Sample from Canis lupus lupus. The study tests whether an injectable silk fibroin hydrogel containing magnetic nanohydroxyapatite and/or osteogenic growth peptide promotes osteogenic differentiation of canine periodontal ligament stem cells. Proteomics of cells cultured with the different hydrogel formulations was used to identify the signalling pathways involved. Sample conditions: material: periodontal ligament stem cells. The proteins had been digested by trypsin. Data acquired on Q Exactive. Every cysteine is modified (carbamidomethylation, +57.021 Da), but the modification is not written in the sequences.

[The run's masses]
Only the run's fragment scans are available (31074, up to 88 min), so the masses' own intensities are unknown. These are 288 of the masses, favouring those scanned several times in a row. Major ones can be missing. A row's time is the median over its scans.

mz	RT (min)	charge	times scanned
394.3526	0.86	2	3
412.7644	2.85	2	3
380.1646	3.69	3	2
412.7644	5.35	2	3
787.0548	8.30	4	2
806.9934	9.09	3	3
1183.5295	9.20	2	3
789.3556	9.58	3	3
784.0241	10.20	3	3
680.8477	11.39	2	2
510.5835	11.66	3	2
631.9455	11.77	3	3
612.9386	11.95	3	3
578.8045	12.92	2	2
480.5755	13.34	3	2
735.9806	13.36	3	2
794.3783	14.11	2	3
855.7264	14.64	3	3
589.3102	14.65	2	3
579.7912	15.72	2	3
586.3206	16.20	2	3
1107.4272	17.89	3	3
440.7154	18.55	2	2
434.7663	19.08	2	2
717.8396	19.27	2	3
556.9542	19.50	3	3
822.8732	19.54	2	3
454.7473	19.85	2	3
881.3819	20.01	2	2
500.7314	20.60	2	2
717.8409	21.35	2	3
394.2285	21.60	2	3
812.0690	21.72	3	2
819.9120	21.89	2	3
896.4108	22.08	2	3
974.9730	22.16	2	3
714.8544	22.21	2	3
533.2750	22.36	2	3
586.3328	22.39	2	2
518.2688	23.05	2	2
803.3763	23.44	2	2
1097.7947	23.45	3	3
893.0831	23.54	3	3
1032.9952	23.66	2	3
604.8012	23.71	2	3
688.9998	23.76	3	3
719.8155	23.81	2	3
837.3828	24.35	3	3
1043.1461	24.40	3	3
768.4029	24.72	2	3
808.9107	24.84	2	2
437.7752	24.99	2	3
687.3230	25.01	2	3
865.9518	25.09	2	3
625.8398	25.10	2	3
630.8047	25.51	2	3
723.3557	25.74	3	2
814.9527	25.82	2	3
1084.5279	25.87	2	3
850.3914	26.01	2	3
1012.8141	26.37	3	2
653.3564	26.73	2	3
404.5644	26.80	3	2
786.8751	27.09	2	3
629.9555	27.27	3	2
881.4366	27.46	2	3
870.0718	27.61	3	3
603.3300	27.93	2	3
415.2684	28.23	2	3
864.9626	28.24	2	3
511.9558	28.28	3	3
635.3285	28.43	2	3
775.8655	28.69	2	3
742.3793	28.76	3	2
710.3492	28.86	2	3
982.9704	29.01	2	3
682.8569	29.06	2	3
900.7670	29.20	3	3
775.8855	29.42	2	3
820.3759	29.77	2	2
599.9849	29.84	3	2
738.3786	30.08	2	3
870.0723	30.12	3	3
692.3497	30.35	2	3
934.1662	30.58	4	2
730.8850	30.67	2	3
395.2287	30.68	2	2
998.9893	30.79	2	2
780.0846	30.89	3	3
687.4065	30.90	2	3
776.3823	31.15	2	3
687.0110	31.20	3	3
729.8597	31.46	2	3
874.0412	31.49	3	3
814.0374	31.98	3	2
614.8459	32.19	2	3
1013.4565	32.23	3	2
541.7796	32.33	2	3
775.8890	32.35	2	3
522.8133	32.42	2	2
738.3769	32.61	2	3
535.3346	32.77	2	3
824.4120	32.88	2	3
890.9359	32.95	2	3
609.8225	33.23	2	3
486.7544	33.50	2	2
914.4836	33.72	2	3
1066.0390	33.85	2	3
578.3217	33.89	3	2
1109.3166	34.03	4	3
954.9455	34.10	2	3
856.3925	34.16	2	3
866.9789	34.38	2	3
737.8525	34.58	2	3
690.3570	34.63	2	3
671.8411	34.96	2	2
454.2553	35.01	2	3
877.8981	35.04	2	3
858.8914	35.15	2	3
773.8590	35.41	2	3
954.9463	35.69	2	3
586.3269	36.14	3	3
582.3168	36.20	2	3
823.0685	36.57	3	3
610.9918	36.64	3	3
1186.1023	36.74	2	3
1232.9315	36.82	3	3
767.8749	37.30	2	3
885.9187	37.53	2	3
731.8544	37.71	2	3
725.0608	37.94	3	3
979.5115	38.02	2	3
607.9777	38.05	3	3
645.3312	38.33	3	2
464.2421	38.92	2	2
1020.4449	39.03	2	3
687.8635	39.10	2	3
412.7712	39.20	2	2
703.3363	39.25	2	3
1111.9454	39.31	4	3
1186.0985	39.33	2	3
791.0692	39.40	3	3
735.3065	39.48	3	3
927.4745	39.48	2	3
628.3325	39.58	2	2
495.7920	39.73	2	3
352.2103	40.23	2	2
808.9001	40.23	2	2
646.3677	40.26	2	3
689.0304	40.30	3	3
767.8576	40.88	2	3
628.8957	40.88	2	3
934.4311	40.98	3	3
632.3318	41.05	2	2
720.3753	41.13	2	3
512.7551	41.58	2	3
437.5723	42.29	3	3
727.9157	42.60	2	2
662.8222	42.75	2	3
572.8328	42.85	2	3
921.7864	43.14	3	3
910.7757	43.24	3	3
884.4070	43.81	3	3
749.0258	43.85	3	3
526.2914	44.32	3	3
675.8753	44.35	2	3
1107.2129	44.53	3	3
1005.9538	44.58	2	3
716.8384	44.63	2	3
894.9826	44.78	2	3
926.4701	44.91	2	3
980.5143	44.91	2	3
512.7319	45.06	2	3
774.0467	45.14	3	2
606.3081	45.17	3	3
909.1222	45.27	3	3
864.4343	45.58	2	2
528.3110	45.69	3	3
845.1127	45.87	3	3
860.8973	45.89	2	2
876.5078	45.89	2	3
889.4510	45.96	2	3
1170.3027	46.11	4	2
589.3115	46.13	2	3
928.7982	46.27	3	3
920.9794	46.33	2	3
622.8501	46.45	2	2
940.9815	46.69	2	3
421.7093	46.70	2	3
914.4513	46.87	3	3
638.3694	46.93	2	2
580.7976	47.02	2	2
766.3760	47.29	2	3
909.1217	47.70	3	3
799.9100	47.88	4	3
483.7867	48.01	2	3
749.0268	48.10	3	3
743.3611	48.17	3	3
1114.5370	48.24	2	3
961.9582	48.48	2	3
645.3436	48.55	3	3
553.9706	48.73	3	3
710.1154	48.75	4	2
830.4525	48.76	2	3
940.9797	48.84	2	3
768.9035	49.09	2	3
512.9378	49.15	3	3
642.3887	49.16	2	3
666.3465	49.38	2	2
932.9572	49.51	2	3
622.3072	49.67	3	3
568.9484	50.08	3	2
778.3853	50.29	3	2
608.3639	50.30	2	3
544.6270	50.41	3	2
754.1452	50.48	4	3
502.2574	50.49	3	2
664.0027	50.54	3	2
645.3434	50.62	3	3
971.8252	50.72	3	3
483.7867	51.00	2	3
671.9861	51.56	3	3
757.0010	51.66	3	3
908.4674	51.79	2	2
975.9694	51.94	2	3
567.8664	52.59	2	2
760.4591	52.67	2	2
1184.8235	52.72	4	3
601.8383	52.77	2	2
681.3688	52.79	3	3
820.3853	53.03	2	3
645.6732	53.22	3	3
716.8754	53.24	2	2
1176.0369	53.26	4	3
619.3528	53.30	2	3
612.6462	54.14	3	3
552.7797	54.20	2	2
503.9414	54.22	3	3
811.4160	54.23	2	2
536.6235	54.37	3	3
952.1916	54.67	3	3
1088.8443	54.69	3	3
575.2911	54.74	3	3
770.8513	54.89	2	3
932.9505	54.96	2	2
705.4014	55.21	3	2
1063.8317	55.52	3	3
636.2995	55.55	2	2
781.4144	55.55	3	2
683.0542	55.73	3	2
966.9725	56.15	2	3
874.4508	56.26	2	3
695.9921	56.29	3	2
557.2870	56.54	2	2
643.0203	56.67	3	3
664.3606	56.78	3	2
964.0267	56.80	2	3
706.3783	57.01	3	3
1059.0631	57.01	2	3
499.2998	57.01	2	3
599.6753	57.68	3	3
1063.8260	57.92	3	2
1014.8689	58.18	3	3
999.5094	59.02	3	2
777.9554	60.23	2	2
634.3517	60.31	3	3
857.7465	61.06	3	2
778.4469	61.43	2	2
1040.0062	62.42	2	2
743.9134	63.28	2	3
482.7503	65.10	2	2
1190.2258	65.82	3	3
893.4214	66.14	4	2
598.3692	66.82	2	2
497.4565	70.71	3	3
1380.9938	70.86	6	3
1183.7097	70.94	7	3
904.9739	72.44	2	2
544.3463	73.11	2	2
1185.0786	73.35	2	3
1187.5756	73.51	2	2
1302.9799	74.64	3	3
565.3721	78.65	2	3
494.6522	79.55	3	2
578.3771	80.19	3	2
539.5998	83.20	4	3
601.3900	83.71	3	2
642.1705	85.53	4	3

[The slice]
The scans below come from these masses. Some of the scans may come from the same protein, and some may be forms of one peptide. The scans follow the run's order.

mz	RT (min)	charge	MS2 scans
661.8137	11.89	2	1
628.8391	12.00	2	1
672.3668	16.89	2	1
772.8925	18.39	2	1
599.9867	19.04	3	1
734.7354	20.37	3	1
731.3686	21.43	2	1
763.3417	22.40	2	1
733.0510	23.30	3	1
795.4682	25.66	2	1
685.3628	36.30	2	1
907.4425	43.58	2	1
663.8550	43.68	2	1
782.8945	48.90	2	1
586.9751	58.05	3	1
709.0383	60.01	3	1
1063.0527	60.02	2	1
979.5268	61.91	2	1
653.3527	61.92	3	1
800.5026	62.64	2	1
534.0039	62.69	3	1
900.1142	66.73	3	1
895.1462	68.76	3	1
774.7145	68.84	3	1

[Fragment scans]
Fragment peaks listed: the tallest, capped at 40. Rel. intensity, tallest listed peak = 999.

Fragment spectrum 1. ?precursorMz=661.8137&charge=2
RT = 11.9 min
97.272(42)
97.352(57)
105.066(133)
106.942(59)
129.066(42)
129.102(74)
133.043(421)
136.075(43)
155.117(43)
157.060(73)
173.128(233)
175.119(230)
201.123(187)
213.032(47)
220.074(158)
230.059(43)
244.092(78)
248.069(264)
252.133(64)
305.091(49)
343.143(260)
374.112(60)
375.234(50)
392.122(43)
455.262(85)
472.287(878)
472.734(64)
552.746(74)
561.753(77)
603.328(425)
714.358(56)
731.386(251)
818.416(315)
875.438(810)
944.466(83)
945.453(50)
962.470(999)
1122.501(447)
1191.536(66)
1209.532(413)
Proposed sequence: ISCSGSQMPTVR
Estimated confidence: high
Source protein: Collagen alpha-3(VI) chain (COL6A3, A0A8I3Q026)
Peak annotations:
175.12: y1
375.23: y3
472.29: y4
603.33: y5
731.39: y6
818.42: y7
875.44: y8
962.47: y9
1122.50: y10
561.75: y10²⁺
1209.53: y11
201.12: b2
455.26: y4-NH3
714.36: y6-NH3
944.47: y9-H2O
945.45: y9-NH3
472.73: y9-H2O²⁺
552.75: y10-H2O²⁺
343.14: b3-H2O
173.13: a2
220.07: internal SC-CO
230.06: internal SC-H2O
248.07: internal SC
305.09: internal CSG
392.12: internal SCSG
133.04: immonium C(cam)

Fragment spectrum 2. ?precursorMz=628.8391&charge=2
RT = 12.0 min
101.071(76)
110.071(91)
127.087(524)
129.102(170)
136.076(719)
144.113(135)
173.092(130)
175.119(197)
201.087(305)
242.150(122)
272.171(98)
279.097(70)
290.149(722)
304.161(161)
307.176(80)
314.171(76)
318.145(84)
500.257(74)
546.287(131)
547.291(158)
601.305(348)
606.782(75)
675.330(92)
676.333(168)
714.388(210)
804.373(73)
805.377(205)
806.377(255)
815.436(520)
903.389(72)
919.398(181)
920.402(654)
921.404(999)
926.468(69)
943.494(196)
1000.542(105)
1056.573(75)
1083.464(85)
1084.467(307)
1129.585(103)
Proposed sequence: AELQTITNNPR
Estimated confidence: fairly high
Source protein: Collagen alpha-3(VI) chain (COL6A3, A0A8I3Q026)
Peak annotations:
175.12: y1
272.17: y2
500.26: y4
601.31: y5
714.39: y6
815.44: y7
943.49: y8
1056.57: y9
201.09: b2
314.17: b3
926.47: y8-NH3
173.09: a2
101.07: immonium Q

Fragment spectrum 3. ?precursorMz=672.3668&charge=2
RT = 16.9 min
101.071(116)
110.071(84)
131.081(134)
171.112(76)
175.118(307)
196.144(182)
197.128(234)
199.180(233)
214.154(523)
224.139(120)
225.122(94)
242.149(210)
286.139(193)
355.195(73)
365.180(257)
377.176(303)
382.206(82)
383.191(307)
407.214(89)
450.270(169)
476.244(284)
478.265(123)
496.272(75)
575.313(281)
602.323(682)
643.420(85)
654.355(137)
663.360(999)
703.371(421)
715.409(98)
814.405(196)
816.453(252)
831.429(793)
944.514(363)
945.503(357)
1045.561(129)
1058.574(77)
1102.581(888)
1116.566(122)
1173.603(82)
Proposed sequence: QLGTIQQVVSDR
Estimated confidence: high
Source protein: Collagen alpha-3(VI) chain (COL6A3, A0A8I3Q026)
Peak annotations:
175.12: y1
377.18: y3
476.24: y4
575.31: y5
703.37: y6
831.43: y7
944.51: y8
1045.56: y9
1102.58: y10
242.15: b2
814.41: y7-NH3
407.21: y7-H2O²⁺
224.14: b2-H2O
225.12: b2-NH3
382.21: b4-H2O
383.19: b4-NH3
496.27: b5-NH3
101.07: a1
214.15: a2
663.36: prec-H2O²⁺
171.11: internal LG

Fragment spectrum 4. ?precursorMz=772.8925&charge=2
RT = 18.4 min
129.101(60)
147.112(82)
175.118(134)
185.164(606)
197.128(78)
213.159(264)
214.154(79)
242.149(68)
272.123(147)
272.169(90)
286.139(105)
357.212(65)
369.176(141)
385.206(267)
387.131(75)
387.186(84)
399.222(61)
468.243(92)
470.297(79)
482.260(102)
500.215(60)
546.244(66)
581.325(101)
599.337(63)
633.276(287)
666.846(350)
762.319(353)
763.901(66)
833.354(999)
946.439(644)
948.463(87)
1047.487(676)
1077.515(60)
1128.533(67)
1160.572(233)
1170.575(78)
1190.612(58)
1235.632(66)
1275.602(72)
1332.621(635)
Proposed sequence: LVGDLTIAESNCPR
Estimated confidence: high
Source protein: Collagen alpha-3(VI) chain (COL6A3, A0A8I3Q026)
Peak annotations:
175.12: y1
272.17: y2
546.24: y4
633.28: y5
762.32: y6
833.35: y7
946.44: y8
1047.49: y9
1160.57: y10
1275.60: y11
1332.62: y12
213.16: b2
385.21: b4
599.34: b6
581.33: b6-H2O
185.16: a2
357.21: a4
272.12: internal VGD
286.14: internal GDL
387.19: internal GDLT

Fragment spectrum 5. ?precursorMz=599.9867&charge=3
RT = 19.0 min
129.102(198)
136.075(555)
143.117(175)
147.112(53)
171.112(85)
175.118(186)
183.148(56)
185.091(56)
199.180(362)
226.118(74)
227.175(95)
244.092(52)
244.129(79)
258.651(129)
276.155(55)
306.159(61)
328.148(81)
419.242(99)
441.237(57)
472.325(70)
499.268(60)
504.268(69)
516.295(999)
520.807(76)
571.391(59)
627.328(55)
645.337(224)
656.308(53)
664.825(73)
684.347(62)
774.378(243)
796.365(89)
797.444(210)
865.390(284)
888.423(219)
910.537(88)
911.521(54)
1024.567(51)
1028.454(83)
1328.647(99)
Proposed sequence: LLDKPTELNEEPLMR
Estimated confidence: high
Source protein: Collagen alpha-3(VI) chain (COL6A3, A0A8I3Q026)
Peak annotations:
175.12: y1
306.16: y2
419.24: y3
516.30: y4
258.65: y4²⁺
645.34: y5
774.38: y6
888.42: y7
1328.65: y11
664.83: y11²⁺
227.18: b2
797.44: b7
1024.57: b9
499.27: y4-NH3
627.33: y5-H2O
656.31: y11-NH3²⁺
504.27: b9-NH3²⁺
199.18: a2
244.09: internal NE
244.13: internal DK
328.15: internal PTE

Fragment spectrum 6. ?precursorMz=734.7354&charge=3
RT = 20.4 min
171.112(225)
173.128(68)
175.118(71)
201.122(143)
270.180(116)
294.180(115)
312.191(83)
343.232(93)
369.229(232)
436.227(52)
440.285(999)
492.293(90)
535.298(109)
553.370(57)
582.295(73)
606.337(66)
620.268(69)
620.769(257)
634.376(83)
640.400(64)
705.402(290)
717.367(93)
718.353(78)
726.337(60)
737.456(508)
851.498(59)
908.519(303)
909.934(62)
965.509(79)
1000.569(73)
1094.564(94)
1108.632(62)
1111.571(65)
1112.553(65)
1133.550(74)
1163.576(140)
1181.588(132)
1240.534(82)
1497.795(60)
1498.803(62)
Proposed sequence: VAVVQHAPYESLGNPSLPPVK
Estimated confidence: high
Source protein: Collagen alpha-3(VI) chain (COL6A3, A0A8I3Q026)
Peak annotations:
343.23: y3
440.29: y4
553.37: y5
640.40: y6
737.46: y7
369.23: y7²⁺
851.50: y8
908.52: y9
1108.63: y11
1497.80: y14
171.11: b2
270.18: b3
705.40: b7
965.51: b9
1094.56: b10
1181.59: b11
312.19: y6-NH3²⁺
1163.58: b11-H2O
582.30: b11-H2O²⁺
173.13: internal SL-CO
201.12: internal SL
294.18: internal PPV
436.23: internal VQHA
1498.80: y14 isotope

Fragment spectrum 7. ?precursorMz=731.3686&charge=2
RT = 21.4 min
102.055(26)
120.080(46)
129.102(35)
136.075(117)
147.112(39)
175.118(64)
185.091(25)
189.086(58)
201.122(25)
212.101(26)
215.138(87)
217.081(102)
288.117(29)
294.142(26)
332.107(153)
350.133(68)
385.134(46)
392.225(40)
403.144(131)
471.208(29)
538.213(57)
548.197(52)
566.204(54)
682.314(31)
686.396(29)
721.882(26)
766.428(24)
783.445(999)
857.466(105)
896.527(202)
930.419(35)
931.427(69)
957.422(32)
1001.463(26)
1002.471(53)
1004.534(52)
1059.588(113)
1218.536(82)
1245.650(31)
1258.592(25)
Proposed sequence: SEDAYLPAANALAR
Estimated confidence: high
Source protein: Collagen alpha-3(VI) chain (COL6A3, A0A8I3Q026)
Peak annotations:
175.12: y1
686.40: y7
783.45: y8
392.23: y8²⁺
896.53: y9
1059.59: y10
1245.65: y12
217.08: b2
332.11: b3
403.14: b4
566.20: b5
385.13: b4-H2O
548.20: b5-H2O
189.09: a2
538.21: a5
350.13: internal DAY
102.06: immonium E
136.08: immonium Y

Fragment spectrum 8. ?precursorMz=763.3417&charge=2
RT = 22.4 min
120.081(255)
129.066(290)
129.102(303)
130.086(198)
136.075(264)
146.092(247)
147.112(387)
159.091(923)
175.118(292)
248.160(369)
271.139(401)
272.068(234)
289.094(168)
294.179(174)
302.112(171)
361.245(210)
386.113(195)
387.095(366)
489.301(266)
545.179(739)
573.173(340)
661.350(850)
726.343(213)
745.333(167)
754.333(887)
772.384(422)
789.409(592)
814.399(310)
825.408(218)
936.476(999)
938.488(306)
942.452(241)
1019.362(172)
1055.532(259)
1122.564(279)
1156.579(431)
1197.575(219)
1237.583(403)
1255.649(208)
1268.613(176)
Proposed sequence: QCDWFQGDQLTK
Estimated confidence: high
Source protein: Collagen alpha-3(VI) chain (COL6A3, A0A8I3Q026)
Peak annotations:
147.11: y1
248.16: y2
361.25: y3
489.30: y4
661.35: y6
789.41: y7
936.48: y8
1122.56: y9
1237.58: y10
289.09: b2
129.10: y1-H2O
130.09: y1-NH3
772.38: y7-NH3
272.07: b2-NH3
386.11: b3-H2O
387.10: b3-NH3
573.17: b4-NH3
1019.36: b8-H2O
754.33: prec-H2O²⁺
302.11: internal DW
120.08: immonium F
159.09: immonium W

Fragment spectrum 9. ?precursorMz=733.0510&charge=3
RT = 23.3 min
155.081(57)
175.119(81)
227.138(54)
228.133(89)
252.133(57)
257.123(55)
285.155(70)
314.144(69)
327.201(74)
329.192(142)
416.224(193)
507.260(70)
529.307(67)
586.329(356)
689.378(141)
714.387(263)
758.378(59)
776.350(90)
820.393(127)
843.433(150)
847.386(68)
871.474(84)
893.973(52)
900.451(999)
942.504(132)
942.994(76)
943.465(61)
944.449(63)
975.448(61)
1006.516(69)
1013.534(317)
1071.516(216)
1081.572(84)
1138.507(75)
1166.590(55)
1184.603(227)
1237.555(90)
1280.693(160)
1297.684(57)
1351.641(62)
Proposed sequence: GAQGPPGPTGPPGLIGEQGISGPR
Estimated confidence: high
Source protein: Collagen alpha-3(VI) chain (COL6A3, A0A8I3Q026)
Peak annotations:
175.12: y1
329.19: y3
416.22: y4
529.31: y5
586.33: y6
714.39: y7
843.43: y8
900.45: y9
1013.53: y10
1280.69: y13
689.38: y14²⁺
893.97: y19²⁺
942.50: y20²⁺
257.12: b3
314.14: b4
820.39: b10
1071.52: b13
1184.60: b14
1297.68: b15
285.16: y6-NH3²⁺
1166.59: b14-H2O
155.08: internal GP
252.13: internal GPP

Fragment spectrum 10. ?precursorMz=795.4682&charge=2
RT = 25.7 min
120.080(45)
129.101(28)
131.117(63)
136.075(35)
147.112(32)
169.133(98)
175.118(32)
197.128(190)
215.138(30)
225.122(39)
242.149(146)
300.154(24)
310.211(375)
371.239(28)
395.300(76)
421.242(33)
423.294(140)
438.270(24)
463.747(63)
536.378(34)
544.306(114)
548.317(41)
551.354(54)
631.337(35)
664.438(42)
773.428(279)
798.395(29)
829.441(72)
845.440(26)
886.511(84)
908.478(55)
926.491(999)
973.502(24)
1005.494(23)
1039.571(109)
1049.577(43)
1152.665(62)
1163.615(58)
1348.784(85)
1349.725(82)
Proposed sequence: LQPVLLPPTSPGVGSK
Estimated confidence: high
Source protein: Collagen alpha-3(VI) chain (COL6A3, A0A8I3Q026)
Peak annotations:
147.11: y1
544.31: y6
631.34: y7
829.44: y9
926.49: y10
463.75: y10²⁺
1039.57: y11
1152.67: y12
1348.78: y14
242.15: b2
438.27: b4
551.35: b5
664.44: b6
129.10: y1-H2O
908.48: y10-H2O
225.12: b2-NH3
421.24: b4-NH3
169.13: internal PV-CO
197.13: internal PV
310.21: internal PVL
423.29: internal PVLL

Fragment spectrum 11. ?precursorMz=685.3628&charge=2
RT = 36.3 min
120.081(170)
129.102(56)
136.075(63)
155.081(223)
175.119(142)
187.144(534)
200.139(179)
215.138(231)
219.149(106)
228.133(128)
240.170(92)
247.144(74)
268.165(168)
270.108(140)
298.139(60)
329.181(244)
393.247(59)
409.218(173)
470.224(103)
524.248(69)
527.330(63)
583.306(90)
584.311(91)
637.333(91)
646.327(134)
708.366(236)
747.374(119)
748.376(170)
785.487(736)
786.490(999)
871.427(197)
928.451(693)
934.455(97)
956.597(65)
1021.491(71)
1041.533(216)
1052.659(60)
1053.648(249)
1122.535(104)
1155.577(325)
Proposed sequence: TLNLGYALDYAR
Estimated confidence: high
Source protein: Collagen alpha-3(VI) chain (COL6A3, A0A8I3Q026)
Peak annotations:
175.12: y1
409.22: y3
524.25: y4
637.33: y5
708.37: y6
871.43: y7
928.45: y8
1041.53: y9
1155.58: y10
215.14: b2
329.18: b3
187.14: a2
200.14: internal LN-CO
228.13: internal LN
136.08: immonium Y

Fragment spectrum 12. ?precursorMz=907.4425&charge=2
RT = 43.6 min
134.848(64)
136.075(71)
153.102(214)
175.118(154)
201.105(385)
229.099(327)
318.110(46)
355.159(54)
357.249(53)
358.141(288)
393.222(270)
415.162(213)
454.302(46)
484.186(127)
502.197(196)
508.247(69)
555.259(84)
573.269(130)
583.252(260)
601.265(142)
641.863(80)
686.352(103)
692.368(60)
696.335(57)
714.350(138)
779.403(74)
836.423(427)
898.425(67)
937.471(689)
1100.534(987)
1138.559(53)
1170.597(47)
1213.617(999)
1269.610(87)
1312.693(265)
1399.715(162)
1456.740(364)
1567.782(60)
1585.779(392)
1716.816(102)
Proposed sequence: PMEGSVLYTGSALDFAR
Estimated confidence: high
Source protein: Collagen alpha-3(VI) chain (COL6A3, A0A8I3Q026)
Peak annotations:
175.12: y1
393.22: y3
508.25: y4
692.37: y6
779.40: y7
836.42: y8
937.47: y9
1100.53: y10
1213.62: y11
1312.69: y12
1399.72: y13
1456.74: y14
1585.78: y15
1716.82: y16
229.10: b2
358.14: b3
415.16: b4
502.20: b5
601.27: b6
714.35: b7
1567.78: y15-H2O
484.19: b5-H2O
583.25: b6-H2O
696.34: b7-H2O
201.11: a2
573.27: a6
686.35: a7
898.43: prec-H2O²⁺
318.11: internal MEG
136.08: immonium Y

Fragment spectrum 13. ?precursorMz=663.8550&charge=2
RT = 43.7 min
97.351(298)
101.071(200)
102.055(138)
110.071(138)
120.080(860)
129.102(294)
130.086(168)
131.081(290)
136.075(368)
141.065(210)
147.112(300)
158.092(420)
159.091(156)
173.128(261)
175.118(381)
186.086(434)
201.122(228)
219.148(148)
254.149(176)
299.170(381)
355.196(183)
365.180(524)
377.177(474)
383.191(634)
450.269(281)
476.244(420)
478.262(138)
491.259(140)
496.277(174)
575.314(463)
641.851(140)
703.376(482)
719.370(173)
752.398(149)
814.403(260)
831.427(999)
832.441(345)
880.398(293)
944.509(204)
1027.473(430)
Relative to scan 3, this peptide measures about 17.02 Da lighter. Shared peaks include scan 3's y1, y3, y4, y5, y6, y7 and y8.
Proposed sequence: (-17.03)-QLGTIQQVVSDR
Estimated confidence: high
Source protein: Collagen alpha-3(VI) chain (COL6A3, A0A8I3Q026)
Peak annotations:
175.12: y1
377.18: y3
476.24: y4
575.31: y5
703.38: y6
831.43: y7
944.51: y8
383.19: b4
496.28: b5
752.40: b7
158.09: y1-NH3
814.40: y7-NH3
365.18: b4-H2O
478.26: b5-H2O
254.15: a3
355.20: a4
101.07: immonium Q

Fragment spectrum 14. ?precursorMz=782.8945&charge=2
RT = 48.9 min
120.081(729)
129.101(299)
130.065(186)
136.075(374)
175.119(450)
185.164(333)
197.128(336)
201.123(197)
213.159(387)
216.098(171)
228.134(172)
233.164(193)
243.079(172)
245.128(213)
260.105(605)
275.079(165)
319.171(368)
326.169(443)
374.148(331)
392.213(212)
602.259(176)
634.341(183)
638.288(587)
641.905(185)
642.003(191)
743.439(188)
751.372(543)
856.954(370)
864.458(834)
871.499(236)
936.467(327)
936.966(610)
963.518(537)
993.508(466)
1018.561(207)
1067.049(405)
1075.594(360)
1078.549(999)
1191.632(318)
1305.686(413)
Proposed sequence: VCNLDVILGFDGSR
Estimated confidence: high
Source protein: Collagen alpha-3(VI) chain (COL6A3, A0A8I3Q026)
Peak annotations:
175.12: y1
319.17: y3
638.29: y6
751.37: y7
864.46: y8
963.52: y9
1078.55: y10
1191.63: y11
1305.69: y12
260.11: b2
374.15: b3
602.26: b5
185.16: internal VI-CO
213.16: internal VI
228.13: internal NL
275.08: internal CN
120.08: immonium F

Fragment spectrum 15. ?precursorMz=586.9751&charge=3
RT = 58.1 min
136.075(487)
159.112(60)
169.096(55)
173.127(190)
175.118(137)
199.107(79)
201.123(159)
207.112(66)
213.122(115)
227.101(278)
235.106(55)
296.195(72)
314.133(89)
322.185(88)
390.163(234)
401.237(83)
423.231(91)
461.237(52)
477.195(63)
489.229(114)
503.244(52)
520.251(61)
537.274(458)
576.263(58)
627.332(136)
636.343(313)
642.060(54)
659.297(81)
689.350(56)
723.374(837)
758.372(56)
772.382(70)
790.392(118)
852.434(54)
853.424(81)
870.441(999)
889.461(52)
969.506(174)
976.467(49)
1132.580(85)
Proposed sequence: ISLSPEYVFSVNTFR
Estimated confidence: high
Source protein: Collagen alpha-3(VI) chain (COL6A3, A0A8I3Q026)
Peak annotations:
175.12: y1
322.19: y2
423.23: y3
537.27: y4
636.34: y5
723.37: y6
870.44: y7
969.51: y8
1132.58: y9
201.12: b2
401.24: b4
627.33: b6
790.39: b7
889.46: b8
520.25: y4-NH3
852.43: y7-H2O
296.20: b3-H2O
772.38: b7-H2O
173.13: a2
199.11: internal PE-CO
207.11: internal FS-CO
227.10: internal PE
235.11: internal FS
314.13: internal SPE
390.16: internal PEY
477.20: internal SPEY
489.23: internal PEYV
136.08: immonium Y

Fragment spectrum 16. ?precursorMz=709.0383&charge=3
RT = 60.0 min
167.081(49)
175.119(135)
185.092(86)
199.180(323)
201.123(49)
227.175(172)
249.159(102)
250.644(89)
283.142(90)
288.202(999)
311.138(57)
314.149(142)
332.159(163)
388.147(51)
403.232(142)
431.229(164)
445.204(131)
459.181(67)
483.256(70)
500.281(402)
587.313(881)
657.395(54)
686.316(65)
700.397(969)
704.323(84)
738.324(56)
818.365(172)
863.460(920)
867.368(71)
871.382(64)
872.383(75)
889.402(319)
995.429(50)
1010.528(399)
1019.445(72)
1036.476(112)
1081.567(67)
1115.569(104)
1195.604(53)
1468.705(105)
Proposed sequence: LLPSFVGSENAFYLSPDIR
Estimated confidence: high
Source protein: Collagen alpha-3(VI) chain (COL6A3, A0A8I3Q026)
Peak annotations:
175.12: y1
288.20: y2
403.23: y3
500.28: y4
250.64: y4²⁺
587.31: y5
700.40: y6
863.46: y7
1010.53: y8
1081.57: y9
1195.60: y10
1468.71: y13
227.18: b2
657.40: b6
1115.57: b11
483.26: y4-NH3
199.18: a2
167.08: internal PS-H2O
185.09: internal PS
201.12: internal LS
283.14: internal FY-CO
311.14: internal FY
314.15: internal PSF-H2O
332.16: internal PSF
388.15: internal GSEN
431.23: internal PSFV

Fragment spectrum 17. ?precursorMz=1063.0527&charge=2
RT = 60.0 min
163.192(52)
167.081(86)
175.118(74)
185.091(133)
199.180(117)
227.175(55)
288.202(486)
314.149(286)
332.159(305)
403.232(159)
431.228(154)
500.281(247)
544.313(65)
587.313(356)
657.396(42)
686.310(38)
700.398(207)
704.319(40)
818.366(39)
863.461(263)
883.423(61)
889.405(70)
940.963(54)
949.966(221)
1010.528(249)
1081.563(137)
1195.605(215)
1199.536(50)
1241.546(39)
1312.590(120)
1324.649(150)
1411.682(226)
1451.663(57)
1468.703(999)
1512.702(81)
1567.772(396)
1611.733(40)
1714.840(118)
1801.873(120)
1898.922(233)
The same neutral mass as scan 16, in a different charge state and at about the same time. The peaks in common include scan 16's y4, y5, y6, y7, y8, y9, y10 and y13.
Proposed sequence: LLPSFVGSENAFYLSPDIR
Estimated confidence: high
Source protein: Collagen alpha-3(VI) chain (COL6A3, A0A8I3Q026)
Peak annotations:
175.12: y1
288.20: y2
403.23: y3
500.28: y4
587.31: y5
700.40: y6
863.46: y7
1010.53: y8
1081.56: y9
1195.61: y10
1324.65: y11
1411.68: y12
1468.70: y13
1567.77: y14
1714.84: y15
1801.87: y16
1898.92: y17
949.97: y17²⁺
227.18: b2
657.40: b6
1451.66: y13-NH3
940.96: y17-H2O²⁺
199.18: a2
167.08: internal PS-H2O
185.09: internal PS
314.15: internal PSF-H2O
332.16: internal PSF
431.23: internal PSFV

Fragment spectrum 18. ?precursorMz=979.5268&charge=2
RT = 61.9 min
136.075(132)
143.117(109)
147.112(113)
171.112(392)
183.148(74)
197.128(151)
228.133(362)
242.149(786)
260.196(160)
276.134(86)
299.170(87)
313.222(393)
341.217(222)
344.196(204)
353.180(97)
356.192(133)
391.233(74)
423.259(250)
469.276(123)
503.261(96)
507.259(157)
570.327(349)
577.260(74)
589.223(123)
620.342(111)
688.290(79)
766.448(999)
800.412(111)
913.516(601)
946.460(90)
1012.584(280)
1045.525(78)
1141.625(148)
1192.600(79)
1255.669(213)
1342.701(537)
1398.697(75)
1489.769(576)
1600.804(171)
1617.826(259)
Proposed sequence: IGAVQFSNEVFPVFYLK
Estimated confidence: high
Source protein: Collagen alpha-3(VI) chain (COL6A3, A0A8I3Q026)
Peak annotations:
147.11: y1
260.20: y2
423.26: y3
570.33: y4
766.45: y6
913.52: y7
1012.58: y8
1141.63: y9
1255.67: y10
1342.70: y11
1489.77: y12
1617.83: y13
171.11: b2
242.15: b3
341.22: b4
469.28: b5
946.46: b9
1045.53: b10
1192.60: b11
1600.80: y13-NH3
800.41: y13-H2O²⁺
143.12: a2
313.22: a4
197.13: internal PV
228.13: internal VQ
276.13: internal QF
299.17: internal AVQ
344.20: internal VFP
356.19: internal GAVQ
507.26: internal PVFY
620.34: internal PVFYL
136.08: immonium Y

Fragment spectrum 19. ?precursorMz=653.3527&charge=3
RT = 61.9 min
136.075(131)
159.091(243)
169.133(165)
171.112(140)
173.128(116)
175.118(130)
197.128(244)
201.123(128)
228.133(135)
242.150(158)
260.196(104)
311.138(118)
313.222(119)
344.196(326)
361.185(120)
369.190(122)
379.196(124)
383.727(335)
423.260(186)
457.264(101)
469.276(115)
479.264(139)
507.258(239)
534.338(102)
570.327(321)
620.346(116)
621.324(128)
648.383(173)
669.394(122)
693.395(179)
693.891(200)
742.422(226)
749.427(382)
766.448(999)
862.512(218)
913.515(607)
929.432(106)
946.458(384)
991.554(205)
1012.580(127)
The same neutral mass as scan 18, at another charge and at about the same time. Shared peaks include scan 18's b5, b9, y2, y3, y4, y6, y7 and y8.
Proposed sequence: IGAVQFSNEVFPVFYLK
Estimated confidence: high
Source protein: Collagen alpha-3(VI) chain (COL6A3, A0A8I3Q026)
Peak annotations:
260.20: y2
423.26: y3
570.33: y4
669.39: y5
766.45: y6
383.73: y6²⁺
913.52: y7
457.26: y7²⁺
1012.58: y8
171.11: b2
242.15: b3
469.28: b5
946.46: b9
749.43: y6-NH3
929.43: b9-NH3
169.13: internal PV-CO
197.13: internal PV
228.13: internal VQ
311.14: internal FY
344.20: internal VFP
507.26: internal PVFY
620.35: internal PVFYL
136.08: immonium Y

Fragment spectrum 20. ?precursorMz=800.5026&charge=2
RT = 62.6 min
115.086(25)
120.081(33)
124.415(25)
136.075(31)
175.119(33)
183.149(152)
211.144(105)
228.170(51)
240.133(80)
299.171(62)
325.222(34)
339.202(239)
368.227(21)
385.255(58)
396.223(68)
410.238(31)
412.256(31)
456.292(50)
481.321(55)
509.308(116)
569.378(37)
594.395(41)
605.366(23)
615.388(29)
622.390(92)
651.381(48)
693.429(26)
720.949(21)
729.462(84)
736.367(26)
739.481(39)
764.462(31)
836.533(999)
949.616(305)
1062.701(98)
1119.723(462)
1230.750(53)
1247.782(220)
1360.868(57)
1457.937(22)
Proposed sequence: AAPLQGLLPGLLAPLR
Estimated confidence: high
Source protein: Collagen alpha-3(VI) chain (COL6A3, A0A8I3Q026)
Peak annotations:
175.12: y1
385.26: y3
456.29: y4
569.38: y5
739.48: y7
836.53: y8
949.62: y9
1062.70: y10
1119.72: y11
1247.78: y12
1360.87: y13
729.46: y14²⁺
240.13: b3
651.38: b7
764.46: b8
368.23: y3-NH3
1230.75: y12-NH3
720.95: y14-NH3²⁺
115.09: a2
183.15: internal PL-CO
211.14: internal PL
299.17: internal LQG
339.20: internal PLQ
396.22: internal PLQG
410.24: internal APLQ
412.26: internal LQGL
509.31: internal PLQGL
622.39: internal PLQGLL

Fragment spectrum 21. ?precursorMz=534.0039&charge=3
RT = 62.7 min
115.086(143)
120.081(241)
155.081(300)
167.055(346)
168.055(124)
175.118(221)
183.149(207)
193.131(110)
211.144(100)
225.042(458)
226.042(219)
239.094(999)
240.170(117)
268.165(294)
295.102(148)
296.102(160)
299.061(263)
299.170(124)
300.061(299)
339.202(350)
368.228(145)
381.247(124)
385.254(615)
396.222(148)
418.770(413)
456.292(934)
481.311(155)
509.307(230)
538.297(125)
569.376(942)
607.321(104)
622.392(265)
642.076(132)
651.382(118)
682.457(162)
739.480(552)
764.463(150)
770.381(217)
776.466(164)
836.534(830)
The same neutral mass as scan 20, in a different charge state and at about the same time. Recurring here: that scan's b7, b8, y1, y3, y4, y5, y7 and y8.
Proposed sequence: AAPLQGLLPGLLAPLR
Estimated confidence: high
Source protein: Collagen alpha-3(VI) chain (COL6A3, A0A8I3Q026)
Peak annotations:
175.12: y1
385.25: y3
193.13: y3²⁺
456.29: y4
569.38: y5
682.46: y6
739.48: y7
836.53: y8
418.77: y8²⁺
538.30: b6
651.38: b7
764.46: b8
368.23: y3-NH3
115.09: a2
155.08: internal PG
183.15: internal PL-CO
211.14: internal PL
268.17: internal LPG
299.17: internal LQG
339.20: internal PLQ
381.25: internal GLLP
396.22: internal PLQG
509.31: internal PLQGL
622.39: internal PLQGLL

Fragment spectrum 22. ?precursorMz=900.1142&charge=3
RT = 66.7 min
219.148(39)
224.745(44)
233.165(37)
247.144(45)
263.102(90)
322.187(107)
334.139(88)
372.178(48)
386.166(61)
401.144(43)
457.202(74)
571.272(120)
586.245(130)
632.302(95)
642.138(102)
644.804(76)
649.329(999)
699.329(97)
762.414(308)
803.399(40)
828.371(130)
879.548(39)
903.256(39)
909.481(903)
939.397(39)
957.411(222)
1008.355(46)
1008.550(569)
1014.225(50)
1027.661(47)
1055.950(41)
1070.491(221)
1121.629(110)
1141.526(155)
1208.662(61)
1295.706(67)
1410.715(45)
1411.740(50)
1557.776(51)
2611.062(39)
Proposed sequence: AADQAELEEIAFDSSLVFIPTEFR
Estimated confidence: high
Source protein: Collagen alpha-3(VI) chain (COL6A3, A0A8I3Q026)
Peak annotations:
322.19: y2
649.33: y5
762.41: y6
909.48: y7
1008.55: y8
1121.63: y9
1208.66: y10
1295.71: y11
1410.72: y12
1557.78: y13
386.17: b4
457.20: b5
586.25: b6
699.33: b7
828.37: b8
957.41: b9
1070.49: b10
1141.53: b11
632.30: y5-NH3
939.40: b9-H2O
219.15: internal VF-CO
247.14: internal VF
263.10: internal FD
334.14: internal AFD
372.18: internal ELE

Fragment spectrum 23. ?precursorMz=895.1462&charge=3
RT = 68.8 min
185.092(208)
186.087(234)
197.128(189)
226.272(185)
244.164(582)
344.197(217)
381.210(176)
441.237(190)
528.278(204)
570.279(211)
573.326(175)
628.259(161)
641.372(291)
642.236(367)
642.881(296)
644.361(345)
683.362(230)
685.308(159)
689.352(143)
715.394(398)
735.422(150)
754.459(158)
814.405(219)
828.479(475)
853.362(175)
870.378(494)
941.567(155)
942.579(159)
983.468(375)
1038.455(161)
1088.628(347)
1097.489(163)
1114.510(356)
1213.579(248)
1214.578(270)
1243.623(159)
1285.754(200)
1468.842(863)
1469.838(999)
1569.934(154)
Proposed sequence: NADPTELELMVPSPVFILAAESLPK via the M+2 peak
Estimated confidence: high
Source protein: Collagen alpha-3(VI) chain (COL6A3, A0A8I3Q026)
Peak annotations:
244.16: y2
573.33: y5
644.36: y6
715.39: y7
828.48: y8
941.57: y9
1088.63: y10
642.88: y12²⁺
1468.84: y14
186.09: b2
628.26: b6
870.38: b8
983.47: b9
1114.51: b10
1213.58: b11
853.36: b8-NH3
1097.49: b10-NH3
185.09: internal PS
197.13: internal VP
344.20: internal PVF
381.21: internal VPSP
441.24: internal PTEL
528.28: internal PSPVF
570.28: internal PTELE
683.36: internal PTELEL
1214.58: b11 isotope
1469.84: y14 isotope

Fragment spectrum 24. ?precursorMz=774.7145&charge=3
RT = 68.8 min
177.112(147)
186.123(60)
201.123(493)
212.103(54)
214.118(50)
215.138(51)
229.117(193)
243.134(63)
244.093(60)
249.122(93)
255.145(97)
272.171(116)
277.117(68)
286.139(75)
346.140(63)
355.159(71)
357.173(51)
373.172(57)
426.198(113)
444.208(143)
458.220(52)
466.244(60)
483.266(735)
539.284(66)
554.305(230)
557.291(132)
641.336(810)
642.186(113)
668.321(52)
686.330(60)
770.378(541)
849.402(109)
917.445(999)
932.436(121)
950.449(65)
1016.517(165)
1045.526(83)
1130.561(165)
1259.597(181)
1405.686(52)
Proposed sequence: DLGSAIEYTIENVFESAPNPR
Estimated confidence: high
Source protein: Collagen alpha-3(VI) chain (COL6A3, A0A8I3Q026)
Peak annotations:
272.17: y2
483.27: y4
554.31: y5
641.34: y6
770.38: y7
917.45: y8
1016.52: y9
1130.56: y10
1259.60: y11
229.12: b2
286.14: b3
373.17: b4
444.21: b5
557.29: b6
686.33: b7
849.40: b8
950.45: b9
1405.69: b13
255.15: y2-NH3
466.24: y4-NH3
355.16: b4-H2O
426.20: b5-H2O
539.28: b6-H2O
668.32: b7-H2O
932.44: b9-H2O
1045.53: b10-H2O
201.12: a2
186.12: internal NV-CO
212.10: internal PN
214.12: internal NV
215.14: internal TI
243.13: internal IE
244.09: internal EN
249.12: internal FE-CO
277.12: internal FE
357.17: internal IEN

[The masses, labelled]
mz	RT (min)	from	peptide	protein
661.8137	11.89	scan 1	ISCSGSQMPTVR	COL6A3
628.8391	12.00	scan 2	AELQTITNNPR	COL6A3
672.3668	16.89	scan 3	QLGTIQQVVSDR	COL6A3
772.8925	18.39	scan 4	LVGDLTIAESNCPR	COL6A3
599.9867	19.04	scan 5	LLDKPTELNEEPLMR	COL6A3
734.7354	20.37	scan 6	VAVVQHAPYESLGNPSLPPVK	COL6A3
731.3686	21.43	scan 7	SEDAYLPAANALAR	COL6A3
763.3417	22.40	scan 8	QCDWFQGDQLTK	COL6A3
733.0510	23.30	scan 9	GAQGPPGPTGPPGLIGEQGISGPR	COL6A3
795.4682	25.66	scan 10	LQPVLLPPTSPGVGSK	COL6A3
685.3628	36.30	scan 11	TLNLGYALDYAR	COL6A3
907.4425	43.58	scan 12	PMEGSVLYTGSALDFAR	COL6A3
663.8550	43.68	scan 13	(-17.03)-QLGTIQQVVSDR	COL6A3
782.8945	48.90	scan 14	VCNLDVILGFDGSR	COL6A3
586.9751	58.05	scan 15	ISLSPEYVFSVNTFR	COL6A3
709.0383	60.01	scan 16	LLPSFVGSENAFYLSPDIR	COL6A3
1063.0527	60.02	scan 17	LLPSFVGSENAFYLSPDIR	COL6A3
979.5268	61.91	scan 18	IGAVQFSNEVFPVFYLK	COL6A3
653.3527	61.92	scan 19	IGAVQFSNEVFPVFYLK	COL6A3
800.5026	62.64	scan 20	AAPLQGLLPGLLAPLR	COL6A3
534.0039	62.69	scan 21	AAPLQGLLPGLLAPLR	COL6A3
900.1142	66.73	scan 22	AADQAELEEIAFDSSLVFIPTEFR	COL6A3
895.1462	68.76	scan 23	NADPTELELMVPSPVFILAAESLPK via the M+2 peak	COL6A3
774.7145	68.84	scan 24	DLGSAIEYTIENVFESAPNPR	COL6A3

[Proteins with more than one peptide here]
- Scans 1, 2, 3, 4, 5, 6, 7, 8, 9, 10, 11, 12, 13, 14, 15, 16, 17, 18, 19, 20, 21, 22, 23 and 24: 20 peptides of Collagen alpha-3(VI) chain (COL6A3, A0A8I3Q026). These scans cover residues 517-533, 586-625, 755-768, 913-924, 977-1001, 1193-1204, 1216-1231, 1381-1395, 1475-1491, 1581-1591, 1834-1847, 1875-1886, 2228-2251, 2428-2441, 2664-2684, 2714-2734, 2797-2811, 2815-2833 and 2835-2846 of its 3177 residues.